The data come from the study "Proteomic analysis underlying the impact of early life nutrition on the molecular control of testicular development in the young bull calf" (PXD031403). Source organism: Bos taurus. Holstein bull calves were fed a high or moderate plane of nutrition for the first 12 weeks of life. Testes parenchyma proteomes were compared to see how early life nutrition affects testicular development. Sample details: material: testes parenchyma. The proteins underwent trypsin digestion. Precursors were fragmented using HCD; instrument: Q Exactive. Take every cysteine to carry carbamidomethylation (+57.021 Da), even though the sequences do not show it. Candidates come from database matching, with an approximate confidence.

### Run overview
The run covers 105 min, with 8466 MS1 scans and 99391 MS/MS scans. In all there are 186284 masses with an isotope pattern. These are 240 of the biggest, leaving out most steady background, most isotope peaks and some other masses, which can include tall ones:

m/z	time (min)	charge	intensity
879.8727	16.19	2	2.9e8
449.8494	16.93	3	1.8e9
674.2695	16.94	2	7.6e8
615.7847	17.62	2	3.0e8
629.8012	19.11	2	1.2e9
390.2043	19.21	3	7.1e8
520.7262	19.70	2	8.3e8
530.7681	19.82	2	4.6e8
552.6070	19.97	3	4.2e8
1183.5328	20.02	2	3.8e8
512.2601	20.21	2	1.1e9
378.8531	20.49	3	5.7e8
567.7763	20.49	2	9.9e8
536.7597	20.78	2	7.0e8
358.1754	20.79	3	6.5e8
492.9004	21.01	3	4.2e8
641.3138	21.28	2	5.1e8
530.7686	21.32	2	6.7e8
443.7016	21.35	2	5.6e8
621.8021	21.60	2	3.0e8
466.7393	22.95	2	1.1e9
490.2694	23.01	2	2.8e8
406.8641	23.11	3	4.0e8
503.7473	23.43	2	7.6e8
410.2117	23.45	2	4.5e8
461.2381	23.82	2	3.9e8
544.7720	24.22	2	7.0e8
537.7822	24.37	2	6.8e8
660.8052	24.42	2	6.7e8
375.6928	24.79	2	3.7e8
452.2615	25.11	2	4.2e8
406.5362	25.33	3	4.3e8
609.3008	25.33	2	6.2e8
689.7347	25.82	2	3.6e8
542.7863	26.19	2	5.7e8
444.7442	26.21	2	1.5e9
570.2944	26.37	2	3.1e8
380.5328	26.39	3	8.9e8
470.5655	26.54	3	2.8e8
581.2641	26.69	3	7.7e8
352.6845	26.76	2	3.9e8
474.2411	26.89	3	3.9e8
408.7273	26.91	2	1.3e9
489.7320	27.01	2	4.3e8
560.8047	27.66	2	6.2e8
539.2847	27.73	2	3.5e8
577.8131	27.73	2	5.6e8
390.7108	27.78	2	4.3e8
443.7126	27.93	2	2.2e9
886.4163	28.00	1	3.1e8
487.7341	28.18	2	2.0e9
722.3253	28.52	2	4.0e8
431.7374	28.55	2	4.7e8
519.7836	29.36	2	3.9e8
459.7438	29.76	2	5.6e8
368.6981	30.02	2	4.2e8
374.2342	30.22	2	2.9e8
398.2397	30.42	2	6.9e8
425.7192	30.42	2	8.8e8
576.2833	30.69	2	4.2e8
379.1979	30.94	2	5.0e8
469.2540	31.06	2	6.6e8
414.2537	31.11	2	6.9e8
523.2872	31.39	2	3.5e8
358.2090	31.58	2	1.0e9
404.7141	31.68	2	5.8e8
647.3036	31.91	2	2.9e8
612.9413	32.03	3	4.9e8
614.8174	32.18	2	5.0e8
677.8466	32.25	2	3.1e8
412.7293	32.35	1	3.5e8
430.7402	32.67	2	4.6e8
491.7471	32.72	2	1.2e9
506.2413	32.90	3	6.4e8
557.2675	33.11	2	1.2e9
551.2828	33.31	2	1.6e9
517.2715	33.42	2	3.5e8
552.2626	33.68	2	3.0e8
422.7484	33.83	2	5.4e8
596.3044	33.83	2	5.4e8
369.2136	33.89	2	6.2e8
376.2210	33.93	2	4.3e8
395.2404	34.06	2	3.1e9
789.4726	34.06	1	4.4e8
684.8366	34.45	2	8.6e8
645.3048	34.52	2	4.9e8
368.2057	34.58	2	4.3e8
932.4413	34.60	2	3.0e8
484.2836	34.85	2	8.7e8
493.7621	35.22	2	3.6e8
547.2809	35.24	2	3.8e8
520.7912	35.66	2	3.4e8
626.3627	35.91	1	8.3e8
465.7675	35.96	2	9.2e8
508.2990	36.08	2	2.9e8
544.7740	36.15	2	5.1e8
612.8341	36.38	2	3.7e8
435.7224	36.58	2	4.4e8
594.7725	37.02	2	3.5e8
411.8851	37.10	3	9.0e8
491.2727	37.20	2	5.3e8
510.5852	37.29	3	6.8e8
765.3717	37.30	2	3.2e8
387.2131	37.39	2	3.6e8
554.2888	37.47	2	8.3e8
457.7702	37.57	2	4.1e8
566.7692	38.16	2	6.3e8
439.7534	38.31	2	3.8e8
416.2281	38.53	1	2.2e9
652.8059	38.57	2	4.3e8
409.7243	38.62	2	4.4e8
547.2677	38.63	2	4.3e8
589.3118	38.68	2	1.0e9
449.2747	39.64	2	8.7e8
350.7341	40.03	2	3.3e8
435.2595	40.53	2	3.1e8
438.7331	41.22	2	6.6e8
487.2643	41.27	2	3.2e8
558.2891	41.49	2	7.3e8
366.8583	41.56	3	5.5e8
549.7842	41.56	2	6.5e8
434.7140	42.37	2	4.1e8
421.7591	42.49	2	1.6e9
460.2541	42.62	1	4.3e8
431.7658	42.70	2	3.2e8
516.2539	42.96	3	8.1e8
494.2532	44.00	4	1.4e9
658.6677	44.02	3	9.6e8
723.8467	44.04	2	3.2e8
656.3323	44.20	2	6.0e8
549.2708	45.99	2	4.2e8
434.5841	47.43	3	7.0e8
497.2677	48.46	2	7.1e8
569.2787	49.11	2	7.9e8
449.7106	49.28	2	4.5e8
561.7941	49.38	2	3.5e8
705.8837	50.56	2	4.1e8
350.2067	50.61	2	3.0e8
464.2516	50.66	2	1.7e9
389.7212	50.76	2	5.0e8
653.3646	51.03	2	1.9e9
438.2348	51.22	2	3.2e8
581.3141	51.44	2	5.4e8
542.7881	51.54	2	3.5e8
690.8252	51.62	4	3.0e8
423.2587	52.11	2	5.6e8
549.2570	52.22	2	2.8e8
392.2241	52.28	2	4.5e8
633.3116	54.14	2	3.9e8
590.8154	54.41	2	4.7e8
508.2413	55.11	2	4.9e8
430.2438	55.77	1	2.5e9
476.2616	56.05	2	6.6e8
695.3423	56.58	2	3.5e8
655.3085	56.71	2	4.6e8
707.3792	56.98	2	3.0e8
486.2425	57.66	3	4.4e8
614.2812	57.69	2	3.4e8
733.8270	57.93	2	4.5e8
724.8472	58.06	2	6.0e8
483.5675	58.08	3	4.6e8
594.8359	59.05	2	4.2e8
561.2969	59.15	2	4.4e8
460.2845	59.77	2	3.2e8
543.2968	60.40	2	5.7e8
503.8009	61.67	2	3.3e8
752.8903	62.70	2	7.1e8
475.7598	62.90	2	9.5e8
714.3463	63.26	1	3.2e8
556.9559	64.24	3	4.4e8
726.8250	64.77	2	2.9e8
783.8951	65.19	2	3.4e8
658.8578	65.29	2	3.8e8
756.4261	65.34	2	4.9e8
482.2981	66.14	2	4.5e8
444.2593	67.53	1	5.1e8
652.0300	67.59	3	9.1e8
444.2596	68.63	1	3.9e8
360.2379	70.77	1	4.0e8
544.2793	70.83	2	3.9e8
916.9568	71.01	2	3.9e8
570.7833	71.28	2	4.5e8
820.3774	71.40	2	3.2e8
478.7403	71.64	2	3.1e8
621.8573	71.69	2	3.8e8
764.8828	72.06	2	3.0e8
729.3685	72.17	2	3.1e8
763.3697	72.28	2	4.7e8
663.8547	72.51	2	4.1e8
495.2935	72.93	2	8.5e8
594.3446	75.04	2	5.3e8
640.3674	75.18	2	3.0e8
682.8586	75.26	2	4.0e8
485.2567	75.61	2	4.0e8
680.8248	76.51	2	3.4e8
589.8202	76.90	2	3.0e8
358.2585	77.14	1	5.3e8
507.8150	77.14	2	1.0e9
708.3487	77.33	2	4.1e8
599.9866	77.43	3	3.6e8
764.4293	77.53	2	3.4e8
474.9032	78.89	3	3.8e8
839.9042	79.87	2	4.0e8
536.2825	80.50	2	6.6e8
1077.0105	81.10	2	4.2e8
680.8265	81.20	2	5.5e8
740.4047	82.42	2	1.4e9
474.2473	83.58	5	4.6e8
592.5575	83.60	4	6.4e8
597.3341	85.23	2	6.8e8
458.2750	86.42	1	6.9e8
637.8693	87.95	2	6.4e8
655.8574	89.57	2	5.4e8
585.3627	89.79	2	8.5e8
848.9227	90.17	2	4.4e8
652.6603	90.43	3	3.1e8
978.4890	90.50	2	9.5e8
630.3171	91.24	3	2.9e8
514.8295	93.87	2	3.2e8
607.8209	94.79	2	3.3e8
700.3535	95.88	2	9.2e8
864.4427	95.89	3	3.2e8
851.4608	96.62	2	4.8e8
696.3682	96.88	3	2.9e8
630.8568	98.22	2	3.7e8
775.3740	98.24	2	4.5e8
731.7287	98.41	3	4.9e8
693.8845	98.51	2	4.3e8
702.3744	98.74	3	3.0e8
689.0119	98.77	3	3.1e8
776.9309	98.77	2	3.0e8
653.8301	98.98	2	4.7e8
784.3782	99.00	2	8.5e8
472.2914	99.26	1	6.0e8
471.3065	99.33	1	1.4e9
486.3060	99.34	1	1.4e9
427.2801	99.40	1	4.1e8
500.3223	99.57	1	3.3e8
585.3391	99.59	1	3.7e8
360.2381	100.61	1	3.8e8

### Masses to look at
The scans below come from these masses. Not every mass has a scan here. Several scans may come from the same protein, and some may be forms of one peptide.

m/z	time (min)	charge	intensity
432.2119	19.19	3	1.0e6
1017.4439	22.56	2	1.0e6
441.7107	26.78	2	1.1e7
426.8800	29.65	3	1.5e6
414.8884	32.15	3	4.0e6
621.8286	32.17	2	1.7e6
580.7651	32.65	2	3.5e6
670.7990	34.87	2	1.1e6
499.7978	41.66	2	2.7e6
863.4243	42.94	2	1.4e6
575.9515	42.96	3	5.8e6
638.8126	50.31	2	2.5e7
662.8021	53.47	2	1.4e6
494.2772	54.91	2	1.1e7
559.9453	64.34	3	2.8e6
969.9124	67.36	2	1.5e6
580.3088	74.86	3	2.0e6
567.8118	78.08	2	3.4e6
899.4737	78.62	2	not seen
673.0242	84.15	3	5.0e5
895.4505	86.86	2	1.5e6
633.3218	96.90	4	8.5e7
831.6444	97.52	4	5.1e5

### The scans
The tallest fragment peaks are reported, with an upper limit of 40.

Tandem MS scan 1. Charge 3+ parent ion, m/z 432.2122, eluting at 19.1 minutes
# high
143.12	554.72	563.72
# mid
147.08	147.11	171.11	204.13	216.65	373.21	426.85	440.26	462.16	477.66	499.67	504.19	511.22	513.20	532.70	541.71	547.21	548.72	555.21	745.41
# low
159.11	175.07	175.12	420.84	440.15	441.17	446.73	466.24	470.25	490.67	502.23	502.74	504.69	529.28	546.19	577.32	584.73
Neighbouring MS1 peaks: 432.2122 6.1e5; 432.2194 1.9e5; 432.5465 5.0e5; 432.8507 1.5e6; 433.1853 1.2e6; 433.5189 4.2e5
Labelled peaks:
175.12,y1 +R
440.26,y4 +PAP
577.32,y5 +H
745.41,y7 +PA
373.21,y7²⁺
446.73,y8²⁺ +M[Oxidation]
175.07,b2 +SS
147.08,a2
Best candidate: SSVEM[Oxidation]PAHPAPR
Confidence: 90%
Protein: Ubiquitin carboxyl-terminal hydrolase 28 (USP28, A0A3Q1MAA7)

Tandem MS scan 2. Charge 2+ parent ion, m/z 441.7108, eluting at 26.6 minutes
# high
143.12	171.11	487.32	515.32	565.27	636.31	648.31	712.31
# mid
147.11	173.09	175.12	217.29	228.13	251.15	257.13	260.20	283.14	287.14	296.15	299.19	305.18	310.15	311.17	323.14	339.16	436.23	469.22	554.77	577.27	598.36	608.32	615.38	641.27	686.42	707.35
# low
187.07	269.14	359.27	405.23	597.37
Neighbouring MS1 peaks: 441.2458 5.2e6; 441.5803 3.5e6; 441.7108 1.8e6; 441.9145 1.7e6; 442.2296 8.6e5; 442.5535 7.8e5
Labelled peaks:
175.12,y1 +R
641.27,y5
712.31,y6 +A
171.11,b2 +AV
405.23,y3-CH4SO
577.27,y5-CH4SO
648.31,y6-CH4SO
143.12,a2
228.13,internal-VAG
Best candidate: AVAGDFM[Oxidation]R
Confidence: 99%
Protein: Peptidyl-prolyl cis-trans isomerase FKBP10 (FKBP10, Q2HJ89)
Apparently also in the isolation window: LHGQEAAQGAVLK (3+, m/z 441.25): y1 147.11, b2 251.15, y2 260.20, b4 436.23, y5 487.32, b5 565.27, y6 615.38, b6 636.31, y7 686.42, b7 707.35

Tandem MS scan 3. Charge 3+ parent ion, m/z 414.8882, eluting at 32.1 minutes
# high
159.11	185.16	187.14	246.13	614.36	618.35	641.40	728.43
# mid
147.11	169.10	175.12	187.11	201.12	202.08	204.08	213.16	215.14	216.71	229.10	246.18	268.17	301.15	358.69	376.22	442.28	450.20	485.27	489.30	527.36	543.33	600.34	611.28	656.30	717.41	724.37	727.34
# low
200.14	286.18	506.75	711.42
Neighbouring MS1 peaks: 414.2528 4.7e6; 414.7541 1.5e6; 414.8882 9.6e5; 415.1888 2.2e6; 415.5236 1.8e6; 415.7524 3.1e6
Labelled peaks:
147.11,y1 +K
246.18,y2 +V
485.27,y9²⁺
246.13,a2
Best candidate: CLSSEHAVIVK
Confidence: 90%
Protein: Ubiquitin carboxyl-terminal hydrolase 28 (USP28, A0A3Q1MAA7)
Apparently also in the isolation window: VSNIPAVK (2+, m/z 414.25): b2 187.11, b3 301.15, y5 527.36, y6 641.40, y7 728.43

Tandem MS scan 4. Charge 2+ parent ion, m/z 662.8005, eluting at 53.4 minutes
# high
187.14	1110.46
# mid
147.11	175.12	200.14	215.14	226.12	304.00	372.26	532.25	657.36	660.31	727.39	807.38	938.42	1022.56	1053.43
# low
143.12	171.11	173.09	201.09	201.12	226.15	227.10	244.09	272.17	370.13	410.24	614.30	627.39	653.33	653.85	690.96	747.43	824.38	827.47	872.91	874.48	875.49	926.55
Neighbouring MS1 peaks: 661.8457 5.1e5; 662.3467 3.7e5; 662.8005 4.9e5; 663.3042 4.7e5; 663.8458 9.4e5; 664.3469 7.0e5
Labelled peaks:
175.12,y1 +R
532.25,y4 +NQD
660.31,y5 +Q
807.38,y6 +F
938.42,y7 +M
1053.43,y8 +D
1110.46,y9 +G
215.14,b2 +TI
272.17,b3 +G
187.14,a2
143.12,internal-IG-CO
171.11,internal-IG
244.09,internal-QD
Best candidate: TIGDMFQNQDR
Confidence: 99%
Protein: Peptidyl-prolyl cis-trans isomerase FKBP10 (FKBP10, Q2HJ89)

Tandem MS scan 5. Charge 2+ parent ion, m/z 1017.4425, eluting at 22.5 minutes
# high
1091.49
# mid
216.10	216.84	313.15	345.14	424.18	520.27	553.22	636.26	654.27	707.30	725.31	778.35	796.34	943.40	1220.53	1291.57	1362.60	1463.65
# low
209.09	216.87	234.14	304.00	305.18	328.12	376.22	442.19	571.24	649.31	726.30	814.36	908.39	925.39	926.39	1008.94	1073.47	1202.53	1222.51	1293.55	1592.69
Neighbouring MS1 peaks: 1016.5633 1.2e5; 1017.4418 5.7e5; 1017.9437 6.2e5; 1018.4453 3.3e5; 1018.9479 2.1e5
Labelled peaks:
234.14,y2 +SK
305.18,y3 +A
376.22,y4 +A
520.27,y6 +GS
649.31,y7 +E
778.35,y8 +E
1091.49,y11 +PSE
1220.53,y12 +E
1291.57,y13 +A
1362.60,y14 +A
1463.65,y15 +T
1592.69,y16 +E
442.19,b4
571.24,b5 +E
814.36,b8 +TAA
943.40,b9 +E
1073.47,y11-H2O
1202.53,y12-H2O
209.09,b2-H2O
424.18,b4-H2O
553.22,b5-H2O
654.27,b6-H2O
725.31,b7-H2O
796.34,b8-H2O
925.39,b9-H2O
1008.94,precursor-NH3²⁺
216.10,internal-SQ
313.15,internal-PSQ
345.14,internal-SQE
926.39,b9-H2O iso1
Best candidate: EPSQETAAEPSEEEGSAASK
Confidence: 99%
Protein: Ubiquitin carboxyl-terminal hydrolase 28 (USP28, A0A3Q1MAA7)

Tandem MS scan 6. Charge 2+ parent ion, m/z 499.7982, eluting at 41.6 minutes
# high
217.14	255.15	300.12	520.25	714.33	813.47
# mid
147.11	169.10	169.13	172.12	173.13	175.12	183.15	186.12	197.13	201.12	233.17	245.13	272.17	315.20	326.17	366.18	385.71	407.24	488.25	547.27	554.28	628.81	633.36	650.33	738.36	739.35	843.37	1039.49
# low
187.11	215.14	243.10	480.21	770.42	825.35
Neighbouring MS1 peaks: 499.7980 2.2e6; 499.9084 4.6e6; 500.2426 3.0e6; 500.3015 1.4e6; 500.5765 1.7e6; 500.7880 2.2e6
Labelled peaks:
147.11,y1 +K
813.47,y7
407.24,y7²⁺
186.12,b2 +GK
169.10,b2-NH3
Best candidate: GKPLDEVLK
Confidence: 90%
Protein: Annexin A1 (ANXA1, P46193)
Apparently also in the isolation window: MIVDPVEPHGEM[Oxidation]K (3+, m/z 499.91): b2 245.13, y4 480.21, y6 714.33, y7 843.37, y9 1039.49

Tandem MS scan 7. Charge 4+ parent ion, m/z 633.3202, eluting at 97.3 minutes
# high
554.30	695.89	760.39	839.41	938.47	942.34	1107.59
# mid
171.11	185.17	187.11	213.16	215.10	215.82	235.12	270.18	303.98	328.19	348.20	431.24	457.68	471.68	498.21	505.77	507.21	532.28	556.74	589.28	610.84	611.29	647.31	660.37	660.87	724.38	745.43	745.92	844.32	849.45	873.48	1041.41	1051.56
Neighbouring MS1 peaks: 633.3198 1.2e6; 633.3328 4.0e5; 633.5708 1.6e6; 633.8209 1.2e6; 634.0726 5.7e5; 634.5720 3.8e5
Labelled peaks: none
Best candidate: unknown

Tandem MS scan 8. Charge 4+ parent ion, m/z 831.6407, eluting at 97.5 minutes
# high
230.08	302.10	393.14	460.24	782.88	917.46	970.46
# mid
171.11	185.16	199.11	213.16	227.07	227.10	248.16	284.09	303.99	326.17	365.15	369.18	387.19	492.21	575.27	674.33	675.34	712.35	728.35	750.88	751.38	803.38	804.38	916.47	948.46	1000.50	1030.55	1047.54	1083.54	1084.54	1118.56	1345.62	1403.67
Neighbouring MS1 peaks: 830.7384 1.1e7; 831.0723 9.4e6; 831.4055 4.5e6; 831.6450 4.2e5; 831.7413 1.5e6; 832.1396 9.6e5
Labelled peaks:
387.19,y6²⁺
782.88,y13²⁺
970.46,y24³⁺
302.10,b3 +EDG
750.88,y13-CH4SO²⁺
227.07,b2-H2O
284.09,b3-H2O
751.38,y13-CH4SO²⁺ iso1
Best candidate: EDGLPTGYLFVWHEDPPAHLFEHM[Oxidation]DLNK
Confidence: 60%
Could also be: something unlisted, 40%
Protein: Peptidyl-prolyl cis-trans isomerase FKBP10 (FKBP10, Q2HJ89), if the peptide is right
Apparently also in the isolation window: DNYVPEVSALDQEIIEVDPDTK (3+, m/z 830.41): b2 230.08, y2 248.16, b3 393.14, y4 460.24, b4 492.21, y5 575.27, y7 803.38, y8 916.47

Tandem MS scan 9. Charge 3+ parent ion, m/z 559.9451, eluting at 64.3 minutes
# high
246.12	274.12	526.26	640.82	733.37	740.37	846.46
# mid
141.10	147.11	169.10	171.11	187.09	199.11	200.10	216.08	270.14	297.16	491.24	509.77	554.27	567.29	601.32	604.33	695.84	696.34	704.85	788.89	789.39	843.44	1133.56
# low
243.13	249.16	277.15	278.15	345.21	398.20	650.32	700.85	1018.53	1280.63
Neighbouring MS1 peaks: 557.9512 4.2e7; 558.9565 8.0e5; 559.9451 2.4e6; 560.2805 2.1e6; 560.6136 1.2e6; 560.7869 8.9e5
Labelled peaks:
147.11,y1 +K
278.15,y2 +M
345.21,y6²⁺
1018.53,y9 +AEE
509.77,y9²⁺
1133.56,y10 +D
567.29,y10²⁺
1280.63,y11 +F
640.82,y11²⁺
704.85,y12²⁺ +Q
740.37,y13²⁺ +A
788.89,y14²⁺ +P
526.26,y14³⁺
199.11,b2 +TP
270.14,b3 +A
398.20,b4 +Q
700.85,b13²⁺
695.84,y12-H2O²⁺
696.34,y12-NH3²⁺
171.11,a2
554.27,precursor-NH3³⁺
141.10,internal-PA-CO
169.10,internal-PA
200.10,internal-AQ
243.13,internal-EL
297.16,internal-PAQ
789.39,y14²⁺ iso1
Best candidate: TPAQFDAEELRAAMK
Confidence: 99%
Protein: Annexin A1 (ANXA1, P46193)

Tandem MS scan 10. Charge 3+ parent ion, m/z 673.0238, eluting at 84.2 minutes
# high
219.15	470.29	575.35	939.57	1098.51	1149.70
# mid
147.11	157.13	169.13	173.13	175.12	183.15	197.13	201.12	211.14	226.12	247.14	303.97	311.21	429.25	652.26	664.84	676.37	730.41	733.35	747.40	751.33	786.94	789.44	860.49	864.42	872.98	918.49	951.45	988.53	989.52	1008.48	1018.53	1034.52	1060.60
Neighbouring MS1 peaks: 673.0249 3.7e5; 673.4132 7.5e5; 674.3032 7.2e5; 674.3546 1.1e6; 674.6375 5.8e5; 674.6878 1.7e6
Labelled peaks:
147.11,y1 +K
747.40,y6
860.49,y7 +L
1060.60,y9 +SL
730.41,y13²⁺
786.94,y14²⁺ +I
872.98,y16²⁺ +GD
Best candidate: ASNGDITQAVSLLTDERVK
Confidence: 90%
Protein: Ubiquitin carboxyl-terminal hydrolase 28 (USP28, A0A3Q1MAA7)

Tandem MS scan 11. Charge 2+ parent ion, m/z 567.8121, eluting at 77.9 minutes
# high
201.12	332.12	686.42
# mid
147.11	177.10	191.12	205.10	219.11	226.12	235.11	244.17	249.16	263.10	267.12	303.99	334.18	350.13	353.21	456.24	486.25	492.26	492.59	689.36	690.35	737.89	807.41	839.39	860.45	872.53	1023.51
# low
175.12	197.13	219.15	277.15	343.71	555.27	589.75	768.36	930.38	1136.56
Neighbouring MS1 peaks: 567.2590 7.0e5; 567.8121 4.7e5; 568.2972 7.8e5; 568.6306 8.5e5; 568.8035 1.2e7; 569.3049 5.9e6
Labelled peaks:
175.12,y1 +R
686.42,y6
343.71,y6²⁺
872.53,y8 +SV
263.10,b2 +DF
350.13,b3 +S
332.12,b3-H2O
235.11,a2
Best candidate: DFSVPLTISR
Confidence: 90%
Protein: PDZ and LIM domain protein 4 (PDLIM4, Q3T005)
Apparently also in the isolation window: IYGISFPDPK (2+, m/z 568.80): y1 147.11, y2 244.17, b2 277.15, b3 334.18, y4 456.24, y6 690.35, y8 860.45

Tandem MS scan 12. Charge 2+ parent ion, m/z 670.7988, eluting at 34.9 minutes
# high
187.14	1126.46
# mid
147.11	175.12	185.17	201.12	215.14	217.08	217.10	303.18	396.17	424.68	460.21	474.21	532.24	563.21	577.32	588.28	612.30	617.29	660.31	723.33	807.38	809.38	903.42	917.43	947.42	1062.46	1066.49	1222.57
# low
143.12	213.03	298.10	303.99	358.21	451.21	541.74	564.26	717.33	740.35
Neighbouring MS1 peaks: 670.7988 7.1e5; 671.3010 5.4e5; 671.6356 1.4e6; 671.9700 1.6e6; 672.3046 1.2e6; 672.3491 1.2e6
Relative to scan 4, the neutral mass is about 16.00 Da heavier. Recurring here: scan 4's b2, y1, y4, y5 and y6. Moved by the same mass: that scan's y9 to 1126.46.
Labelled peaks:
175.12,y1 +R
532.24,y4 +NQD
660.31,y5 +Q
807.38,y6 +F
1126.46,y9 +GDM[Oxidation]
215.14,b2 +TI
1062.46,y9-CH4SO
187.14,a2
Best candidate: TIGDM[Oxidation]FQNQDR
Confidence: 99%
Protein: Peptidyl-prolyl cis-trans isomerase FKBP10 (FKBP10, Q2HJ89)

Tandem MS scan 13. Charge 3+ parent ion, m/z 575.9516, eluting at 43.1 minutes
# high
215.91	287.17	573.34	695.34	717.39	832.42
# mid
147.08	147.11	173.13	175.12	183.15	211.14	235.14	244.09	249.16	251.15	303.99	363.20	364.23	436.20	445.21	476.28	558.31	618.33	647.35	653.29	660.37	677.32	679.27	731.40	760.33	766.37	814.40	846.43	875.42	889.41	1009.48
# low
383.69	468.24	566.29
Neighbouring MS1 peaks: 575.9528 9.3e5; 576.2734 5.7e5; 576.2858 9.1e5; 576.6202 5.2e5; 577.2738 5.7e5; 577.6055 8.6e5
Labelled peaks:
175.12,y1 +R
363.20,y3 +TS
476.28,y4 +L
573.34,y5 +P
287.17,y5²⁺
660.37,y6 +S
717.39,y7 +G
832.42,y8 +D
251.15,b2 +IH
364.23,b3 +I
566.29,b5 +DS
695.34,b6 +E
766.37,b7 +A
383.69,b7²⁺
814.40,y8-H2O
677.32,b6-H2O
183.15,internal-PL-CO
211.14,internal-PL
244.09,internal-QD
Best candidate: IHIDSEAQDGSPLTSR
Confidence: 99%
Protein: PDZ and LIM domain protein 4 (PDLIM4, Q3T005)

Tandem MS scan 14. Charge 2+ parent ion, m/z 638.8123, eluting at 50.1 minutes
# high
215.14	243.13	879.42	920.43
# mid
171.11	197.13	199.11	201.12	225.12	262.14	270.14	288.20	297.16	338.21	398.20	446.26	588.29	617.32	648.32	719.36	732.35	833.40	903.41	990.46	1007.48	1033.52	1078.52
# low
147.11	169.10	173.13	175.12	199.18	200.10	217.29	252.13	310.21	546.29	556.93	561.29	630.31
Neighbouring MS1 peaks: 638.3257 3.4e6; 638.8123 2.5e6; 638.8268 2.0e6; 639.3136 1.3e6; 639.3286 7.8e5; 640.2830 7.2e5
Against scan 9, this peptide measures about 401.20 Da lighter. Shared peaks include scan 9's b2, b3 and b4. Shifted by that mass, divided by the ion's charge: scan 9's y9 to 617.32 (y5 here), y10 to 732.35 (y6 here), y11 to 879.42 (y7 here), y14²⁺ to 588.29 (y10²⁺ here).
Labelled peaks:
175.12,y1 +R
288.20,y2 +L
546.29,y4 +EE
617.32,y5 +A
732.35,y6 +D
879.42,y7 +F
1007.48,y8 +Q
1078.52,y9 +A
588.29,y10²⁺ +P
199.11,b2 +TP
270.14,b3 +A
398.20,b4 +Q
990.46,y8-NH3
252.13,b3-H2O
171.11,a2
297.16,internal-PAQ
Best candidate: TPAQFDAEELR
Confidence: 99%
Protein: Annexin A1 (ANXA1, P46193)

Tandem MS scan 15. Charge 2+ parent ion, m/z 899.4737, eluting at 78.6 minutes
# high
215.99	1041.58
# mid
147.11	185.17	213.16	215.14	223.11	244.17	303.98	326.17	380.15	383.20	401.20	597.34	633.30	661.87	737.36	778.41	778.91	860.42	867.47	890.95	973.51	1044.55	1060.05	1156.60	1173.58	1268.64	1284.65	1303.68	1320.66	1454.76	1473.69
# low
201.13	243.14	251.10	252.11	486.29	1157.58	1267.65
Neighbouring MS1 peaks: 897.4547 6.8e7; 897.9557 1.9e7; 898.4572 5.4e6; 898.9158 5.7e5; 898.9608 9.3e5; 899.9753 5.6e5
Labelled peaks:
147.11,y1 +K
597.34,y5
1041.58,y9
1156.60,y10 +D
1284.65,y11 +Q
1454.76,y13 +GI
778.41,y14²⁺ +T
243.14,b2 +EI
401.20,b4 +TG
1267.65,y11-NH3
326.17,b3-H2O
383.20,b4-H2O
1320.66,b12-H2O
215.14,a2
890.95,precursor-NH3²⁺
778.91,y14²⁺ iso1
Best candidate: EITGIQDPSFLHEALK
Confidence: 99%
Protein: Ubiquitin carboxyl-terminal hydrolase 28 (USP28, A0A3Q1MAA7)

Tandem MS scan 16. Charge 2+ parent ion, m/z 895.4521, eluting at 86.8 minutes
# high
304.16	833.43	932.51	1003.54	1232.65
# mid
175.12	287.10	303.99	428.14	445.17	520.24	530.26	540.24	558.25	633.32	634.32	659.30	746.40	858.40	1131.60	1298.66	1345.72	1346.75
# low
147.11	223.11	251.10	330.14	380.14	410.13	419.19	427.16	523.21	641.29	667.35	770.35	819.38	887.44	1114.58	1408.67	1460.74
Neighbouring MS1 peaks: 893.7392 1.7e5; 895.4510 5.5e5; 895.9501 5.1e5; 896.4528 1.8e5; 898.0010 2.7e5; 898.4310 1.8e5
Compared with scan 10, this peptide measures about 227.16 Da lighter. Moved by the same mass: scan 10's y6 to 520.24 (y4 here), y7 to 633.32 (y5 here), y9 to 833.43 (y7 here).
Labelled peaks:
175.12,y1 +R
304.16,y2 +E
419.19,y3 +D
520.24,y4 +T
633.32,y5 +L
746.40,y6 +L
833.43,y7 +S
932.51,y8 +V
1003.54,y9 +A
1131.60,y10 +Q
1232.65,y11 +T
1345.72,y12 +I
1460.74,y13 +D
330.14,b4
445.17,b5 +D
558.25,b6 +I
659.30,b7 +T
858.40,b9 +QA
1114.58,y10-NH3
427.16,b5-H2O
428.14,b5-NH3
540.24,b6-H2O
641.29,b7-H2O
530.26,a6
287.10,internal-NGD
Best candidate: ASNGDITQAVSLLTDER
Confidence: 99%
Protein: Ubiquitin carboxyl-terminal hydrolase 28 (USP28, A0A3Q1MAA7)

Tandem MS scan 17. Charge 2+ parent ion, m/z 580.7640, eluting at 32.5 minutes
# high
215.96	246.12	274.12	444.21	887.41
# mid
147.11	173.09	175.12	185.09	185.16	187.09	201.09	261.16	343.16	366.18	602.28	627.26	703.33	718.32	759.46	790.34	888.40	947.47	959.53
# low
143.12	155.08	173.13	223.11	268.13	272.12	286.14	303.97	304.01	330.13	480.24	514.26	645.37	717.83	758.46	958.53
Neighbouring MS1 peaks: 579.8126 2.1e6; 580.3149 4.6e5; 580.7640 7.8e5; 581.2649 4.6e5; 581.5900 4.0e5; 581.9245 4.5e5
Labelled peaks:
147.11,y1 +K
261.16,y2 +N
602.28,y5 +PED
703.33,y6 +T
887.41,y8 +PS
444.21,y8²⁺
274.12,b2 +SW
343.16,y6-H2O²⁺
246.12,a2
185.09,internal-PS
268.13,internal-PST-H2O
286.14,internal-PST
627.26,internal-PSTPED
Best candidate: SWPSTPEDNK
Confidence: 99%
Protein: PDZ and LIM domain protein 4 (PDLIM4, Q3T005)

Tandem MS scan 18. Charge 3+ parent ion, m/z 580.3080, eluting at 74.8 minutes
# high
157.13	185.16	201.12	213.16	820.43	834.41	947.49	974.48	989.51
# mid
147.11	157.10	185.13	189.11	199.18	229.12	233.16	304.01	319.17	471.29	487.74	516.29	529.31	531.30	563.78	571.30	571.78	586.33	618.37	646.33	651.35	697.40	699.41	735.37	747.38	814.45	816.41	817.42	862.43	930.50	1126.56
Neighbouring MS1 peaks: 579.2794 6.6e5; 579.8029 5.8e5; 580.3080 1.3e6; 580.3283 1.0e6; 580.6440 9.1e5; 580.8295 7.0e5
Labelled peaks:
531.30,y5
989.51,y9
1126.56,y10 +H
563.78,y10²⁺
735.37,y13²⁺ +TEL
820.43,y15²⁺ +GL
157.10,b2 +VG
Best candidate: VGLTELHPDVFSTAPR
Confidence: 90%
Protein: Large ribosomal subunit protein uL4m (MRPL4, Q32PI6)
Apparently also in the isolation window: ALCDLGPWVK (2+, m/z 579.80): y1 147.11, b2 185.13, y4 529.31, y5 586.33, y6 699.41, y7 814.45, y8 974.48

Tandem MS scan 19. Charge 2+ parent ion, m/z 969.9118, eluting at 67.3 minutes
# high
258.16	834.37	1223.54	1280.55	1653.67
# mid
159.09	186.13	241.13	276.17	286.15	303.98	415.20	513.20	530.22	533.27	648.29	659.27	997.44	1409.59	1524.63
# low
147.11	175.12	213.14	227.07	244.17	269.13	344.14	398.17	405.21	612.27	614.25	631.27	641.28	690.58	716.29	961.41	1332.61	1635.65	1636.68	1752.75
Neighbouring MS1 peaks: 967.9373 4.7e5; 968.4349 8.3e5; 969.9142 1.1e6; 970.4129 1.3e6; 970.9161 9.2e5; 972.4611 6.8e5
Labelled peaks:
175.12,y1 +R
276.17,y2 +T
405.21,y3 +E
533.27,y4 +Q
648.29,y5 +D
834.37,y6 +W
997.44,y7 +Y
1223.54,y9 +PE
612.27,y9²⁺
1280.55,y10 +G
1409.59,y11 +E
1524.63,y12 +D
1653.67,y13 +E
1752.75,y14 +V
286.15,b2 +WV
415.20,b3 +E
530.22,b4 +D
659.27,b5 +E
716.29,b6 +G
631.27,y5-NH3
1635.65,y13-H2O
258.16,a2
961.41,precursor-NH3²⁺
344.14,internal-VED
159.09,immonium W
Best candidate: WVEDEGPEYWDQETR
Confidence: 99%
Protein: BOLA-NC1 protein (BOLA-NC1, Q2TBT0)

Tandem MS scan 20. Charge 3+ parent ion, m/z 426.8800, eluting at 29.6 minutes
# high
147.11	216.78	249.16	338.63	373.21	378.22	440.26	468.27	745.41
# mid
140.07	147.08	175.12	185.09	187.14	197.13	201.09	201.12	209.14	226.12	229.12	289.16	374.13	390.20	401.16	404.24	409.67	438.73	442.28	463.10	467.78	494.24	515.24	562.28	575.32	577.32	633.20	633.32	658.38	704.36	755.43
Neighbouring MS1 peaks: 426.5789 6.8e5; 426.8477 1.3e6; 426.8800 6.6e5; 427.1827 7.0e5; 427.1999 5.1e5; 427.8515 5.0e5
Compared with scan 1, this peptide measures about 16.00 Da lighter. Shared peaks include that scan's y1, y4, y5, y7 and y7²⁺. Moved by the same mass, divided by the ion's charge: that scan's y8²⁺ to 438.73.
Labelled peaks:
175.12,y1 +R
440.26,y4 +PAP
577.32,y5 +H
289.16,y5²⁺
745.41,y7 +PA
373.21,y7²⁺
438.73,y8²⁺ +M
494.24,y9-H2O²⁺
147.08,a2
Best candidate: SSVEMPAHPAPR
Confidence: 90%
Protein: Ubiquitin carboxyl-terminal hydrolase 28 (USP28, A0A3Q1MAA7)

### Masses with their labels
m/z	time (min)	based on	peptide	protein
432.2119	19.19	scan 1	SSVEM[Oxidation]PAHPAPR	USP28
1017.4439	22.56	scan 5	EPSQETAAEPSEEEGSAASK	USP28
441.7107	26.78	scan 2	AVAGDFM[Oxidation]R	FKBP10
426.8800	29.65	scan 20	SSVEMPAHPAPR	USP28
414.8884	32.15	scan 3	CLSSEHAVIVK	USP28
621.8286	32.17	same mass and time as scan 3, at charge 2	CLSSEHAVIVK	USP28
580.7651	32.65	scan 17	SWPSTPEDNK	PDLIM4
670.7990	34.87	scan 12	TIGDM[Oxidation]FQNQDR	FKBP10
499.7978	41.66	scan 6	GKPLDEVLK	ANXA1
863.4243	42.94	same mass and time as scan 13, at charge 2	IHIDSEAQDGSPLTSR	PDLIM4
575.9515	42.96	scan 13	IHIDSEAQDGSPLTSR	PDLIM4
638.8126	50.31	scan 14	TPAQFDAEELR	ANXA1
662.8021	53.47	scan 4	TIGDMFQNQDR	FKBP10
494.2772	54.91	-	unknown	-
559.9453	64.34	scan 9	TPAQFDAEELRAAMK	ANXA1
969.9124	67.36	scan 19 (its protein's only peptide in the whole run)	WVEDEGPEYWDQETR	BOLA-NC1 (rests on one peptide)
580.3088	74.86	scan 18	VGLTELHPDVFSTAPR	MRPL4
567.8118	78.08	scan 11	DFSVPLTISR	PDLIM4
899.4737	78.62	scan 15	EITGIQDPSFLHEALK	USP28
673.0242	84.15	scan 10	ASNGDITQAVSLLTDERVK	USP28
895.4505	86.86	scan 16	ASNGDITQAVSLLTDER	USP28
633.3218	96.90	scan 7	unknown	-
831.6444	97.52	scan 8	EDGLPTGYLFVWHEDPPAHLFEHM[Oxidation]DLNK (uncertain)	FKBP10, if the peptide is right

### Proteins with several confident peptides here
- Scans 1, 3, 5, 10, 15, 16 and 20: 6 peptides of Ubiquitin carboxyl-terminal hydrolase 28 (USP28, A0A3Q1MAA7). These scans cover residues 30-84, 523-534 and 737-747 of its 1143 residues.
- Scans 2, 4 and 12: 2 peptides of Peptidyl-prolyl cis-trans isomerase FKBP10 (FKBP10, Q2HJ89). These scans cover residues 284-291 and 547-557 of its 583 residues. Scan 8 may belong here too.
- Scans 6, 9 and 14: 3 peptides of Annexin A1 (ANXA1, P46193). These scans cover residues 89-97 and 114-128 of its 346 residues.
- Scans 11, 13 and 17: 3 peptides of PDZ and LIM domain protein 4 (PDLIM4, Q3T005). These scans cover residues 22-31, 87-96 and 102-117 of its 331 residues.